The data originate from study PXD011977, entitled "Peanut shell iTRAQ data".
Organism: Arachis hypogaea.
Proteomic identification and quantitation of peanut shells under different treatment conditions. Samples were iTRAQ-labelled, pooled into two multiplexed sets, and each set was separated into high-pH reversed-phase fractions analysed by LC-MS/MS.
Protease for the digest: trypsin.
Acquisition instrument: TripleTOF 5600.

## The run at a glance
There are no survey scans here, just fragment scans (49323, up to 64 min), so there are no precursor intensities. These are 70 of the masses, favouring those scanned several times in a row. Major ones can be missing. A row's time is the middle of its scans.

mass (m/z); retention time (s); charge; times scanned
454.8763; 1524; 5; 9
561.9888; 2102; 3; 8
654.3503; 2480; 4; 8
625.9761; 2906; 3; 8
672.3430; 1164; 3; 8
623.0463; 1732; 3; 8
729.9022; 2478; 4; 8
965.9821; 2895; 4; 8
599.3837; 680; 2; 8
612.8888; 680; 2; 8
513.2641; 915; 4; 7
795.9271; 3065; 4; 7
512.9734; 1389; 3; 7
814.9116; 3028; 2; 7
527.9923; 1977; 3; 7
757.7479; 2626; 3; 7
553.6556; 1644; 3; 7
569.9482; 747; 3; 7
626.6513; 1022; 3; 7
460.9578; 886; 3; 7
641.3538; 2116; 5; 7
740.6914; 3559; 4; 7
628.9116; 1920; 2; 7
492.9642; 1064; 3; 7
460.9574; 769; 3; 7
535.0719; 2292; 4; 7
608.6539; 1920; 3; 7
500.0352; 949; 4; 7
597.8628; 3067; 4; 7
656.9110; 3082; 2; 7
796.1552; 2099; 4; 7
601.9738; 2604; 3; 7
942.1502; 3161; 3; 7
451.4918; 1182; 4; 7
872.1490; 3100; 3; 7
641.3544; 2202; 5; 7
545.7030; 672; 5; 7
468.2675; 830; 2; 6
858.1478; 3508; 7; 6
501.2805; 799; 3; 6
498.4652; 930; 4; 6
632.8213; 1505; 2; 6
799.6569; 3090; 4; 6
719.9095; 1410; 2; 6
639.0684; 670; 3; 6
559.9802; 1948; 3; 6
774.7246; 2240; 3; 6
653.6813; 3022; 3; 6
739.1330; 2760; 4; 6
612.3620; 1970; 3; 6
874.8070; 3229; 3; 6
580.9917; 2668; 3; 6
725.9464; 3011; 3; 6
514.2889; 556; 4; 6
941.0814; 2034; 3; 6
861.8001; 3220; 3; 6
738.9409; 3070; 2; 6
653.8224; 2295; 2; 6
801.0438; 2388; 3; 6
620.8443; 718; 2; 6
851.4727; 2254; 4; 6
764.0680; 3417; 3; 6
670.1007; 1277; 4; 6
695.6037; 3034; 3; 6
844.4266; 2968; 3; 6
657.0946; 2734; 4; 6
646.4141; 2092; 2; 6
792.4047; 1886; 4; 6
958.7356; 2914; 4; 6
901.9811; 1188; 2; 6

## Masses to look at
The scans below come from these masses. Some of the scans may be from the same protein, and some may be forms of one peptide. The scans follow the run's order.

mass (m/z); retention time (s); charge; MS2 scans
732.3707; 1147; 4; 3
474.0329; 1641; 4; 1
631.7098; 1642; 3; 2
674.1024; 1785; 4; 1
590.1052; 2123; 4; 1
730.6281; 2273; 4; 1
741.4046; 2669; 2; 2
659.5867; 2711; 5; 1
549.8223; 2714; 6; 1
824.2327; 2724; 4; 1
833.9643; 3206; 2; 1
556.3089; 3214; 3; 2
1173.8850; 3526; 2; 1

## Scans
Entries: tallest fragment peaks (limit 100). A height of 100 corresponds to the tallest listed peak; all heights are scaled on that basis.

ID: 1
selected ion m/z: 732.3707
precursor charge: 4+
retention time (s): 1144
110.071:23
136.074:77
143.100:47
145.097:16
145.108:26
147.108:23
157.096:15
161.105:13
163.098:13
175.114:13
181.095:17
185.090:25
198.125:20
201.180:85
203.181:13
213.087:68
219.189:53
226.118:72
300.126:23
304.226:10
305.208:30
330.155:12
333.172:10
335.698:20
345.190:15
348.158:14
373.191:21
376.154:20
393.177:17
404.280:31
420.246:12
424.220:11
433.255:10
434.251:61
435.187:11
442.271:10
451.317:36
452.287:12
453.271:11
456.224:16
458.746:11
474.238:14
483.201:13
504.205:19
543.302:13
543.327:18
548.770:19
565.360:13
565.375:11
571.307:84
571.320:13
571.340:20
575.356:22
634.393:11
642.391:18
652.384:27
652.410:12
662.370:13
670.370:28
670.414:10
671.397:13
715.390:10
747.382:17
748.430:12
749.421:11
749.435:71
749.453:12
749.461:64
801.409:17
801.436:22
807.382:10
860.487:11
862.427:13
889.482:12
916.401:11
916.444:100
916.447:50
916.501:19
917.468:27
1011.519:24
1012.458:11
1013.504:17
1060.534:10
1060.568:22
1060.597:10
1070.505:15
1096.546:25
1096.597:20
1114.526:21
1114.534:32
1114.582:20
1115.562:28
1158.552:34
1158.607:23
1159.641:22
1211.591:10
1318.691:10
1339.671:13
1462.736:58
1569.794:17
Peptide call: [iTRAQ8plex]-EHVMDPTPQFTSPDYQPSNK[iTRAQ8plex] (confidence 0.99)
Matched peaks:
110.071: H immonium
136.074: Y immonium
335.698: b_3(2+)
424.220: int PTPQ
434.251: b_1
451.317: y_1
483.201: int HVMD
504.205: int PDYQ
543.327: a_2
548.770: b_7-H2O(2+)
565.360: y_2
571.320: b_2
634.393: y_3-H2O
642.391: a_3
652.384: y_3
670.370: b_3
749.453: y_4
801.436: b_4
860.487: y_5-NH3
916.447: b_5
1013.504: b_6
1096.546: b_7-H2O
1114.534: b_7
1211.591: b_8
1339.671: b_9
1569.794: b_11-H2O

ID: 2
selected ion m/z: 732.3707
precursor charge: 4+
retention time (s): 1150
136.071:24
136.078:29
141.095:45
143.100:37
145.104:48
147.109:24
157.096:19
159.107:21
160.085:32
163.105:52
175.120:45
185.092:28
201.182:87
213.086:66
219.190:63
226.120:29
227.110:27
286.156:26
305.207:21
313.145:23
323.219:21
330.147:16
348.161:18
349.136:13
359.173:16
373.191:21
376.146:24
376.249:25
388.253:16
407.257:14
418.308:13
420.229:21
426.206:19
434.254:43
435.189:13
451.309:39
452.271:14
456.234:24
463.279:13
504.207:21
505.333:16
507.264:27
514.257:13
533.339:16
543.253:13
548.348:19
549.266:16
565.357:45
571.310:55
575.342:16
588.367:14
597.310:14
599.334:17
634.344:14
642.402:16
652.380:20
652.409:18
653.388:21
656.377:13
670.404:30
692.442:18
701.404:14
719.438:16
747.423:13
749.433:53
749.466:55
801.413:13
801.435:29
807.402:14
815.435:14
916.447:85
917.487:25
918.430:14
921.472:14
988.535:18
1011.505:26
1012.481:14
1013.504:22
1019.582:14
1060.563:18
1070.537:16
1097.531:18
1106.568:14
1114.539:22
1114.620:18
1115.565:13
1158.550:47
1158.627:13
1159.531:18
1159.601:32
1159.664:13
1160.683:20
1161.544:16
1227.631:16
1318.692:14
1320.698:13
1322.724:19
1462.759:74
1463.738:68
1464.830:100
The same precursor as scan 1 and at about the same time. The peaks in common include scan 1's b_1, b_2, b_5, b_6, b_7, y_1 and y_2.
Peptide call: [iTRAQ8plex]-EHVMDPTPQFTSPDYQPSNK[iTRAQ8plex] (confidence 0.90)
Matched peaks:
136.078: Y immonium
286.156: b_2(2+)
434.254: b_1
451.309: y_1
507.264: b_6(2+)
565.357: y_2
571.310: b_2
597.310: b_8-H2O(2+)
652.380: b_3-H2O
749.433: y_4
801.413: b_4
916.447: b_5
1013.504: b_6
1114.539: b_7

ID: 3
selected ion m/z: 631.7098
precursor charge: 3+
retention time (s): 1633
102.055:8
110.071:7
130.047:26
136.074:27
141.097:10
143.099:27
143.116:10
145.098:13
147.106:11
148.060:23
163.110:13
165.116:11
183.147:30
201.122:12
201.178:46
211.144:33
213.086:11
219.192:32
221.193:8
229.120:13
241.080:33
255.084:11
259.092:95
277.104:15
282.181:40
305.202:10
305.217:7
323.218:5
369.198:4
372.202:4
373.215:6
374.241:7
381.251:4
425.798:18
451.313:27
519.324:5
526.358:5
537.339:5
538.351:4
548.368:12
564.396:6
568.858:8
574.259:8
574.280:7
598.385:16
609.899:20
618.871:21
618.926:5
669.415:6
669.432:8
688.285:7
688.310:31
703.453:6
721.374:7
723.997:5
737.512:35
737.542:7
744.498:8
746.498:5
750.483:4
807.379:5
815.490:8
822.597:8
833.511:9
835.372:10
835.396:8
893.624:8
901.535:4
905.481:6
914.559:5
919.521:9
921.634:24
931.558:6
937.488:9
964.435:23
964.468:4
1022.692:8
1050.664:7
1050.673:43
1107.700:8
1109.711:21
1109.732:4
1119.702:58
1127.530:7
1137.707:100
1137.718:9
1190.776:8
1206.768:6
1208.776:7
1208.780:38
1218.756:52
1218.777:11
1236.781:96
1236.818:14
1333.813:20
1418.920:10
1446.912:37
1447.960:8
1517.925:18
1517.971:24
Peptide call: [iTRAQ8plex]-K[iTRAQ8plex]LAESVPLAVEE (confidence 0.99)
Matched peaks:
102.055: E immonium
130.047: y_1-H2O
148.060: y_1
259.092: y_2-H2O
277.104: y_2
282.181: int PLA
381.251: int VPLA
425.798: b_2(2+)
737.512: b_1
750.483: b_9-H2O(2+)
822.597: a_2
921.634: b_3
1050.673: b_4
1109.711: a_5
1119.702: b_5-H2O
1137.707: b_5
1208.780: a_6
1218.777: b_6-H2O
1236.781: b_6
1333.813: b_7
1418.920: a_8
1446.912: b_8

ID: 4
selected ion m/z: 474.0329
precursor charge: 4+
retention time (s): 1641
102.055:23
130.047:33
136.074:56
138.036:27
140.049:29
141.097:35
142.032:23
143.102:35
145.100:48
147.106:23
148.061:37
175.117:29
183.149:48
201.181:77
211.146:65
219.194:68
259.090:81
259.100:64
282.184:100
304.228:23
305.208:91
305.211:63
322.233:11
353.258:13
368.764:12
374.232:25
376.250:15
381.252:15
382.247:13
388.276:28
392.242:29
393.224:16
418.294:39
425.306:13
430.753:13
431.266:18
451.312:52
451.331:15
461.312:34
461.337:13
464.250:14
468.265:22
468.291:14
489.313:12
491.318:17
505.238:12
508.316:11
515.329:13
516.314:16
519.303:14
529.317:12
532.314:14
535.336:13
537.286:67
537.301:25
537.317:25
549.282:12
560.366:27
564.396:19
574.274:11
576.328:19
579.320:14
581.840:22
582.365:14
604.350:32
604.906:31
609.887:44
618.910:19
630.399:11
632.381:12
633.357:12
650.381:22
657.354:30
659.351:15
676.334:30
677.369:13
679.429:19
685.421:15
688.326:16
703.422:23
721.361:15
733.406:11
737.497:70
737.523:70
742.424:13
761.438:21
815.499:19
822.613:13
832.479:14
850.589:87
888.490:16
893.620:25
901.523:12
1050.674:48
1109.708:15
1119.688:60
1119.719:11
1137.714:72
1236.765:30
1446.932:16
Same neutral mass as scan 3, at another charge and at about the same time. Recurring here: scan 3's b_1, b_4, b_5, b_6, b_8 and y_1.
Peptide call: [iTRAQ8plex]-K[iTRAQ8plex]LAESVPLAVEE (confidence 0.98)
Matched peaks:
102.055: E immonium
148.061: y_1
259.090: y_2-H2O
282.184: int PLA
305.211: whole tag
381.252: int VPLA
461.312: b_3(2+)
609.887: b_6-H2O(2+)
657.354: y_6
737.523: b_1
822.613: a_2
850.589: b_2
1050.674: b_4
1109.708: a_5
1119.688: b_5-H2O
1137.714: b_5
1236.765: b_6
1446.932: b_8

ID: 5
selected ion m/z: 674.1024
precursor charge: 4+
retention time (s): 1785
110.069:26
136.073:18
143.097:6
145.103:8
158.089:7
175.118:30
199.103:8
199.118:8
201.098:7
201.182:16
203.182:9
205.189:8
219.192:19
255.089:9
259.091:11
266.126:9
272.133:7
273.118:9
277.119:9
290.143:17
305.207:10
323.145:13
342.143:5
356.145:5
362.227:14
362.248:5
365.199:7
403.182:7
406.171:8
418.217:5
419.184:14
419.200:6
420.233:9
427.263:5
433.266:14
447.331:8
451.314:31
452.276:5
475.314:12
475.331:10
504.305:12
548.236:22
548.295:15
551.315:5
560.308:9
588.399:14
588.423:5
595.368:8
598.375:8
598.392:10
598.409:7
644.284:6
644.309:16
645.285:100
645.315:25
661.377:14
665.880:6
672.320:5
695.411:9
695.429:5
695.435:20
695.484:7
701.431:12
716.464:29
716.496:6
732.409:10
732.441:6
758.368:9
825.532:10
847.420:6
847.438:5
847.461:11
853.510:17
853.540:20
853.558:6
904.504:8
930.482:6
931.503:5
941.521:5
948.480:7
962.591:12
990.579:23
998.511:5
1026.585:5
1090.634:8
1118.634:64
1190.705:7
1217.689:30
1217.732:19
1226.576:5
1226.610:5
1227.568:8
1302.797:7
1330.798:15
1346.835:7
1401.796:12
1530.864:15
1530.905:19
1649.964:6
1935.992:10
Peptide call: [iTRAQ8plex]-GILQHHQVIAEFEEIPEEN[Deamidated]R (confidence 0.99)
Matched peaks:
110.069: H immonium
175.118: y_1
259.091: int EE
266.126: int QH
272.133: y_2-H2O
273.118: y_2-NH3
277.119: int EF
290.143: y_2
323.145: y_5(2+)
356.145: int PEE
403.182: int QHH
419.184: y_3
427.263: b_5(2+)
447.331: a_2
475.314: b_2
548.236: y_4
551.315: b_7-NH3(2+)
588.399: b_3
645.285: y_5
701.431: b_10(2+)
716.464: b_4
758.368: y_6
853.510: b_5
990.579: b_6
1090.634: a_7
1118.634: b_7
1217.689: b_8
1302.797: a_9
1330.798: b_9
1530.864: b_11
1935.992: b_14

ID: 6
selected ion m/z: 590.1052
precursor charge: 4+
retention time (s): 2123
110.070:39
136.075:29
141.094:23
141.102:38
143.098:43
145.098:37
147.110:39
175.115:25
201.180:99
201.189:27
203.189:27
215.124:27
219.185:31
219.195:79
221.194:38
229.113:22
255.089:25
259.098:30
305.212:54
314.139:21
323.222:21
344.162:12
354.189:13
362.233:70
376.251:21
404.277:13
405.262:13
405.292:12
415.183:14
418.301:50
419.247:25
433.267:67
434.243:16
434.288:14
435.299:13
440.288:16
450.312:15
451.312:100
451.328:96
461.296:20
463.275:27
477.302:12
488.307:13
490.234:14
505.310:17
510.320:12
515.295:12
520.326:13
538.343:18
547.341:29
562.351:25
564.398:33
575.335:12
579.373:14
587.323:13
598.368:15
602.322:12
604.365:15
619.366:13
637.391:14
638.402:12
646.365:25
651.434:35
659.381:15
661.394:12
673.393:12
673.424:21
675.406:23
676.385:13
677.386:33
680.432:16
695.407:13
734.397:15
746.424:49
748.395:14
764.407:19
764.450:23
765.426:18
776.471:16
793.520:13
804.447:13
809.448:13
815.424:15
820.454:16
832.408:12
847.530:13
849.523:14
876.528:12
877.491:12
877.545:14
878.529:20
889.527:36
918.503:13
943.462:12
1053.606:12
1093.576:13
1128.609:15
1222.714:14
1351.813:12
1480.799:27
Peptide call: [iTRAQ8plex]-IENEK[iTRAQ8plex]EELLSLK[iTRAQ8plex] (confidence 0.90)
Matched peaks:
305.212: whole tag
418.301: b_1
434.288: y_1-NH3
451.312: y_1
547.341: b_2
564.398: y_2
604.365: y_10(3+)
651.434: y_3
661.394: b_3
676.385: b_6(2+)
1222.714: b_5
1480.799: b_7

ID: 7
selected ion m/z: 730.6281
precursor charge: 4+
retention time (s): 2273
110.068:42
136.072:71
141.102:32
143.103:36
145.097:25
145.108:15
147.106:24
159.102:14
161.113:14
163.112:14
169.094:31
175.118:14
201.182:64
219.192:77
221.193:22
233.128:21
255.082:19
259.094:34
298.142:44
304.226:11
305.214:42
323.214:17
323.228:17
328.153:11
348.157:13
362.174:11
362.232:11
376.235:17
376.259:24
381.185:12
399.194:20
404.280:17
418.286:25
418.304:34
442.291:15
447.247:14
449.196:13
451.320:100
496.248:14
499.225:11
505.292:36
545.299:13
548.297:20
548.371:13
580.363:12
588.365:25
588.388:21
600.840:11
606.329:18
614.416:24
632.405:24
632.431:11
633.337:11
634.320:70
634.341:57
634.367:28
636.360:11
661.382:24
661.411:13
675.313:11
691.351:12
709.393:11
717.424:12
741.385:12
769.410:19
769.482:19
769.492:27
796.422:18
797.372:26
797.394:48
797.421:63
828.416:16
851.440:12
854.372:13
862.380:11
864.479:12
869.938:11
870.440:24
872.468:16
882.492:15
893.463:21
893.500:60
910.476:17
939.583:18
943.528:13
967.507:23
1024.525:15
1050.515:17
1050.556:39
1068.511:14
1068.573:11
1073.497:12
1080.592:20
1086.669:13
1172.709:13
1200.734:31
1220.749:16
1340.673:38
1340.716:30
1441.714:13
Peptide call: [iTRAQ8plex]-AEEYLGTLPAETPYSEFEHK[iTRAQ8plex] (confidence 0.99)
Matched peaks:
110.068: H immonium
298.142: int PAE
305.214: whole tag
328.153: int ETP
348.157: int PYS
362.174: int TPY
451.320: y_1
505.292: b_2
588.388: y_2
606.329: a_3
634.341: b_3
717.424: y_3
769.410: a_4
797.394: b_4
864.479: y_4
869.938: y_12(2+)
882.492: a_5
910.476: b_5
967.507: b_6
1050.556: b_7-H2O
1068.573: b_7
1340.673: y_8
1441.714: y_9

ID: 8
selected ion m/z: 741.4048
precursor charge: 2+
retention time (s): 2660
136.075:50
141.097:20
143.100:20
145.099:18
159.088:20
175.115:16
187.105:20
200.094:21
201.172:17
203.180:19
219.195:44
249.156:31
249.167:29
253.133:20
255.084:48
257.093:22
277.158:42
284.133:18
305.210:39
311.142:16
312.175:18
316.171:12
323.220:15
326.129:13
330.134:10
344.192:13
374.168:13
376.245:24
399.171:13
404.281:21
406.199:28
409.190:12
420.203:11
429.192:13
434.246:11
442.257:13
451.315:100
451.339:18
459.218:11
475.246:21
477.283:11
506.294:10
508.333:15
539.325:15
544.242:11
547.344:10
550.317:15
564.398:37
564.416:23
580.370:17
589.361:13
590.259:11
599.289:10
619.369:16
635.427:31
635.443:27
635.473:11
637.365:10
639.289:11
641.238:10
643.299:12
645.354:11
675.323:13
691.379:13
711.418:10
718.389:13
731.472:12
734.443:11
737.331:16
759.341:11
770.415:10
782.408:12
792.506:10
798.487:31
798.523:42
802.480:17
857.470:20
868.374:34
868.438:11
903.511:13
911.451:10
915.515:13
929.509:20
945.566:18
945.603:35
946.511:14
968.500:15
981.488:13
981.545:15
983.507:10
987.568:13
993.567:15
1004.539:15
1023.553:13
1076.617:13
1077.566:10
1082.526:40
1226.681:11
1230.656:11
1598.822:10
Peptide call: YLEMFYALK[iTRAQ8plex] (confidence 0.99)
Matched peaks:
136.075: Y immonium
249.156: a_2
277.158: b_2
305.210: whole tag
406.199: b_3
451.315: y_1
564.398: y_2
635.443: y_3
798.487: y_4
945.566: y_5
1076.617: y_6

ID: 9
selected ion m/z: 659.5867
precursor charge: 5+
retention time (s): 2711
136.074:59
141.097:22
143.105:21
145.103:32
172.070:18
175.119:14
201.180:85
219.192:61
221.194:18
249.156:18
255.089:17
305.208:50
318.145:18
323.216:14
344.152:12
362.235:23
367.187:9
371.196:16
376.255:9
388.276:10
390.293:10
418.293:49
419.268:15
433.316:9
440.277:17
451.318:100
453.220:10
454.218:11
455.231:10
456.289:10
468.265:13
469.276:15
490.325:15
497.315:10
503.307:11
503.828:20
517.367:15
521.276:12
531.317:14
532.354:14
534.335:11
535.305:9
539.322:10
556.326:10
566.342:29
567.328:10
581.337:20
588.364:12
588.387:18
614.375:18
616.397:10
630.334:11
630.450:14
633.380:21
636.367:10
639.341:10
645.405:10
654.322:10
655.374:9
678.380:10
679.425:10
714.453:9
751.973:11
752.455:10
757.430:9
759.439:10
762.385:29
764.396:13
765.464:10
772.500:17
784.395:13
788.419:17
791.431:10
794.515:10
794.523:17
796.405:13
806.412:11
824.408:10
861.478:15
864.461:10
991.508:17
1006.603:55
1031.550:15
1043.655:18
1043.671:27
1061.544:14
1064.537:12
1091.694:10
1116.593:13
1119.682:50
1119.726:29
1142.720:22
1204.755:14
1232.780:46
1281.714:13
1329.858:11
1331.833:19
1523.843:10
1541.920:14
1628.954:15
Peptide call: [iTRAQ8plex]-GK[iTRAQ8plex]PDLIVGNYSDGNIVASLLAHK[iTRAQ8plex] (confidence 0.99)
Matched peaks:
136.074: Y immonium
362.235: b_1
419.268: y_9(3+)
451.318: y_1
588.387: y_2
751.973: b_9(2+)
772.500: y_4
794.523: b_2
1006.603: b_4
1031.550: y_17(2+)
1043.655: y_7
1119.682: b_5
1142.720: y_8
1232.780: b_6
1331.833: b_7
1541.920: y_12
1628.954: y_13

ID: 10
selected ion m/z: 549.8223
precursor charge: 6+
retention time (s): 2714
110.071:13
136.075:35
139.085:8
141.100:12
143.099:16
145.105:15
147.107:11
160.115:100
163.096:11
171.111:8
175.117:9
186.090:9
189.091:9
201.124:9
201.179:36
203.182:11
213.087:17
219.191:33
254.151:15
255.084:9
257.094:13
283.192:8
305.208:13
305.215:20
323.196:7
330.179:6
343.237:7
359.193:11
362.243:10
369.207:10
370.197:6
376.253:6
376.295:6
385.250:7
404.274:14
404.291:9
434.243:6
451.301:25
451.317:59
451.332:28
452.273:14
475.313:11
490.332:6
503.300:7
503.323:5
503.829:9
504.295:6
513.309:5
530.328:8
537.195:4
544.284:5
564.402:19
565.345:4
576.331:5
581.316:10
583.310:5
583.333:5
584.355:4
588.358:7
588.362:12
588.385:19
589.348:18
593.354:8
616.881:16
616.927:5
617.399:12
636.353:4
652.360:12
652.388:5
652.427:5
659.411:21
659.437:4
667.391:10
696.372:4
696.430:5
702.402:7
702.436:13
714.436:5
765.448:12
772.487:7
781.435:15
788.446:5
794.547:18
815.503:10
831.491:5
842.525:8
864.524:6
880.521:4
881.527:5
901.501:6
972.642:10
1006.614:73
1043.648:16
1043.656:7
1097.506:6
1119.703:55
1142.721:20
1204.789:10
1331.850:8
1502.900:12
The same neutral mass as scan 9, at another charge and at about the same time. Recurring here: scan 9's b_4, b_5, b_7, y_1, y_2, y_4, y_7 and y_8.
Peptide call: [iTRAQ8plex]-GK[iTRAQ8plex]PDLIVGNYSDGNIVASLLAHK[iTRAQ8plex] (confidence 0.99)
Matched peaks:
110.071: H immonium
136.075: Y immonium
305.215: whole tag
451.317: y_1
588.385: y_2
659.411: y_3
772.487: y_4
794.547: b_2
1006.614: b_4
1043.648: y_7
1119.703: b_5
1142.721: y_8
1331.850: b_7
1502.900: b_9
Looks chimeric with: [iTRAQ8plex]-FEALVNHLIER [z=3] - y_1 175.117, y_4 530.328, b_3 652.360, y_5 667.391, b_4 765.448, y_6 781.435

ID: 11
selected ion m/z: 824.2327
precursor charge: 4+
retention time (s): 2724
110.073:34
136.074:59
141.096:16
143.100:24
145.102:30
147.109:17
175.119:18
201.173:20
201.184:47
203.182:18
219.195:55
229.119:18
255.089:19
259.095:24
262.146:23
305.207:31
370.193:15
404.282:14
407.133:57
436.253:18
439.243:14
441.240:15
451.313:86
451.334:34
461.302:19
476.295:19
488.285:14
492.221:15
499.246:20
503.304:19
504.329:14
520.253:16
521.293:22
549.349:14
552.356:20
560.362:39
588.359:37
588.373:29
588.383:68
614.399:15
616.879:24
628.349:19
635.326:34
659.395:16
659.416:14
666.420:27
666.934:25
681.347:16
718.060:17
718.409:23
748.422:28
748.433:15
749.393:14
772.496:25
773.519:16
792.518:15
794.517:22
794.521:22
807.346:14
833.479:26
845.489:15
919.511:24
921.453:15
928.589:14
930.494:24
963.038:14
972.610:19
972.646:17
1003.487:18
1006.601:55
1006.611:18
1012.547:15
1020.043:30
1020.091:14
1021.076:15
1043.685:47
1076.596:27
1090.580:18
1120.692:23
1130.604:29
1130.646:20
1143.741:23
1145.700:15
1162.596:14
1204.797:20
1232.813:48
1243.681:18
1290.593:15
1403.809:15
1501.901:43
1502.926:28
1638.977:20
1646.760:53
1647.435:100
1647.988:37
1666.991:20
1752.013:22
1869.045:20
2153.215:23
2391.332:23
Same neutral mass as scan 9, at another charge and at about the same time. The peaks in common include scan 9's b_2, b_4, y_1, y_2 and y_4.
Peptide call: [iTRAQ8plex]-GK[iTRAQ8plex]PDLIVGNYSDGNIVASLLAHK[iTRAQ8plex] (confidence 0.99)
Matched peaks:
110.073: H immonium
136.074: Y immonium
451.313: y_1
476.295: y_11(3+)
560.362: b_5(2+)
588.373: y_2
659.416: y_3
666.420: b_7(2+)
772.496: y_4
794.521: b_2
833.479: b_10(2+)
963.038: b_13(2+)
972.610: y_6
1006.611: b_4
1020.043: b_14(2+)
1076.596: b_15(2+)
1502.926: b_9
1647.988: b_10-H2O
2391.332: b_18-H2O

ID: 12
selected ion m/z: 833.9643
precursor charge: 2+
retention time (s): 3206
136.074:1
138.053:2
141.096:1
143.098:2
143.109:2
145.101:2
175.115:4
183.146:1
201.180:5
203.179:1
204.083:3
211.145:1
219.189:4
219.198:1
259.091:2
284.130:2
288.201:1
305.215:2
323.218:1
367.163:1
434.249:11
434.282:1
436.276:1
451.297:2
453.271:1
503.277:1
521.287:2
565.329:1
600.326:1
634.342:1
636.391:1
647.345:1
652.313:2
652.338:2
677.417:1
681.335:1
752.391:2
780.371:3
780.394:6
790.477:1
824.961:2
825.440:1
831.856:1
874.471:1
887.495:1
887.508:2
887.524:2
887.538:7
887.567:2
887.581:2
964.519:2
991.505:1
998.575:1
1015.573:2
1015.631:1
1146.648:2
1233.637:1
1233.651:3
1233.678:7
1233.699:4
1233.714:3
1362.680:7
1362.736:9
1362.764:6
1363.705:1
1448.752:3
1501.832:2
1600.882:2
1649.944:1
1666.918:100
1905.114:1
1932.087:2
Peptide call: [iTRAQ8plex]-ESMQPLLEFLR (confidence 0.99)
Matched peaks:
175.115: y_1
288.201: y_2
305.215: whole tag
434.249: b_1
453.271: int PLLE
503.277: b_2-H2O
521.287: b_2
652.338: b_3
752.391: a_4
780.394: b_4
790.477: y_6
824.961: prec-H2O(2+)
825.440: prec-NH3(2+)
887.538: y_7
998.575: y_8-NH3
1146.648: y_9
1233.678: y_10
1362.680: b_9-NH3
1666.918: prec

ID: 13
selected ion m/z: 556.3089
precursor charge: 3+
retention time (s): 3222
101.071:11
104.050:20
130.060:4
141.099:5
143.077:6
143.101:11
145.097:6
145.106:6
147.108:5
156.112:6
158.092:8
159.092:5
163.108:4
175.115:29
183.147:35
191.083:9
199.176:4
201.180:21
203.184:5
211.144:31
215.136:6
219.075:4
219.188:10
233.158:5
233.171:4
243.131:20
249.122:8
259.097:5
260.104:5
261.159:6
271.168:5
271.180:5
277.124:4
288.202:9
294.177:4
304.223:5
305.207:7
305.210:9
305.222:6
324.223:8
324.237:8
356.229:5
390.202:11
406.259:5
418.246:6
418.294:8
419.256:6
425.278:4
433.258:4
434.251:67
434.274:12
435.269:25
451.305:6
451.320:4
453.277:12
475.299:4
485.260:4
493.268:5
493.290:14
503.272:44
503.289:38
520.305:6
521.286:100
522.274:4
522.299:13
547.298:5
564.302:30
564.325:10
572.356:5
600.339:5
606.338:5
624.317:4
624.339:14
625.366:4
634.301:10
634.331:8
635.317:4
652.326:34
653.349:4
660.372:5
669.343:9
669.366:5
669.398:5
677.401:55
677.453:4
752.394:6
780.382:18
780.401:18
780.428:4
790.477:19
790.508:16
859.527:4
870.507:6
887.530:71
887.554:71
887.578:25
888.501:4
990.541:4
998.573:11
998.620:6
Same neutral mass as scan 12, at another charge and at about the same time. Recurring here: that scan's b_1, b_2, b_3, b_4, y_2, y_6 and y_7.
Peptide call: [iTRAQ8plex]-ESMQPLLEFLR (confidence 0.99)
Matched peaks:
101.071: Q immonium
104.050: M immonium
158.092: y_1-NH3
183.147: int PL-CO
211.144: int PL
215.136: int LE-CO
243.131: int LE
260.104: int MQ
261.159: int FL
271.180: y_2-NH3
288.202: y_2
305.210: whole tag
390.202: int LEF
406.259: a_1
418.246: y_3-NH3
434.251: b_1
435.269: y_3
493.290: a_2
503.272: b_2-H2O
503.289: int LLEF
521.286: b_2
600.339: int PLLEF
624.339: a_3
652.326: b_3
660.372: y_5-NH3
677.401: y_5
752.394: a_4
780.382: b_4
790.477: y_6
870.507: y_7-NH3
887.530: y_7
998.573: y_8-NH3

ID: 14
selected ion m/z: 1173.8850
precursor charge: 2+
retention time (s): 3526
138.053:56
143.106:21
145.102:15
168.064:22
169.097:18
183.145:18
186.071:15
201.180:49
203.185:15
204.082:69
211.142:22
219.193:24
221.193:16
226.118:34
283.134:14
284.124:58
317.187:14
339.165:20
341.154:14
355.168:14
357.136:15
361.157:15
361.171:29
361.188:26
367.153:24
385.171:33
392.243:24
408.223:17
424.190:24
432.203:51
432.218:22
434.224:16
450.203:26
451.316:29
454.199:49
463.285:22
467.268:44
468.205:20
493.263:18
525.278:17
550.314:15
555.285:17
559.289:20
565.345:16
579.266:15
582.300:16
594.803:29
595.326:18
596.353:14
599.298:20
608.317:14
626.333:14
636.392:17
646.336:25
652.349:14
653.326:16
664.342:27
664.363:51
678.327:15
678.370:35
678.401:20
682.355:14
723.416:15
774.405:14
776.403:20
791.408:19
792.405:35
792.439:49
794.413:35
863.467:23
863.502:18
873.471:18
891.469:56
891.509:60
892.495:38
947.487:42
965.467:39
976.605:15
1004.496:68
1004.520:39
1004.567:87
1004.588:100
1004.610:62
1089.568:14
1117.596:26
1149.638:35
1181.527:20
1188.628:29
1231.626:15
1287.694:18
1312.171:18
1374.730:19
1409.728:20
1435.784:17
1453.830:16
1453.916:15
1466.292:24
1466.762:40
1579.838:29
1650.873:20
Peptide call: unknown

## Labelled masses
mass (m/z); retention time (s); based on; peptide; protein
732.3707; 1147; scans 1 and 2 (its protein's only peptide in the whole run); [iTRAQ8plex]-EHVMDPTPQFTSPDYQPSNK[iTRAQ8plex]; Glucose and ribitol dehydrogenase (A0A445CNJ4) (rests on one peptide)
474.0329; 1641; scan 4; [iTRAQ8plex]-K[iTRAQ8plex]LAESVPLAVEE; Sucrose synthase (A0A445EPP4)
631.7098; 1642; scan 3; [iTRAQ8plex]-K[iTRAQ8plex]LAESVPLAVEE; Sucrose synthase (A0A445EPP4)
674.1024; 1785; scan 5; [iTRAQ8plex]-GILQHHQVIAEFEEIPEEN[Deamidated]R; Sucrose synthase (A0A445EPP4)
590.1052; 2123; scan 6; [iTRAQ8plex]-IENEK[iTRAQ8plex]EELLSLK[iTRAQ8plex]; Nuclear matrix constituent protein 1-like protein (A0A444WP11)
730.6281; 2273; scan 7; [iTRAQ8plex]-AEEYLGTLPAETPYSEFEHK[iTRAQ8plex]; Sucrose synthase (A0A445EPP4)
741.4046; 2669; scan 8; YLEMFYALK[iTRAQ8plex]; Sucrose synthase (A0A445EPP4)
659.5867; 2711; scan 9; [iTRAQ8plex]-GK[iTRAQ8plex]PDLIVGNYSDGNIVASLLAHK[iTRAQ8plex]; Sucrose synthase (A0A445EPP4)
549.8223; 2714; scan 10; [iTRAQ8plex]-GK[iTRAQ8plex]PDLIVGNYSDGNIVASLLAHK[iTRAQ8plex]; Sucrose synthase (A0A445EPP4)
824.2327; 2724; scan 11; [iTRAQ8plex]-GK[iTRAQ8plex]PDLIVGNYSDGNIVASLLAHK[iTRAQ8plex]; Sucrose synthase (A0A445EPP4)
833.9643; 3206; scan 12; [iTRAQ8plex]-ESMQPLLEFLR; a variant or close relative of Sucrose synthase (A0A445EPP4)
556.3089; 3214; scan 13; [iTRAQ8plex]-ESMQPLLEFLR; a variant or close relative of Sucrose synthase (A0A445EPP4)
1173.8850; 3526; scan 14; unassigned; -

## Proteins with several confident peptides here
- Scans 3, 4, 5, 7, 8, 9, 10, 11, 12 and 13: 6 peptides of Sucrose synthase (Ahy_A01g001757, A0A445EPP4) or of its close relatives.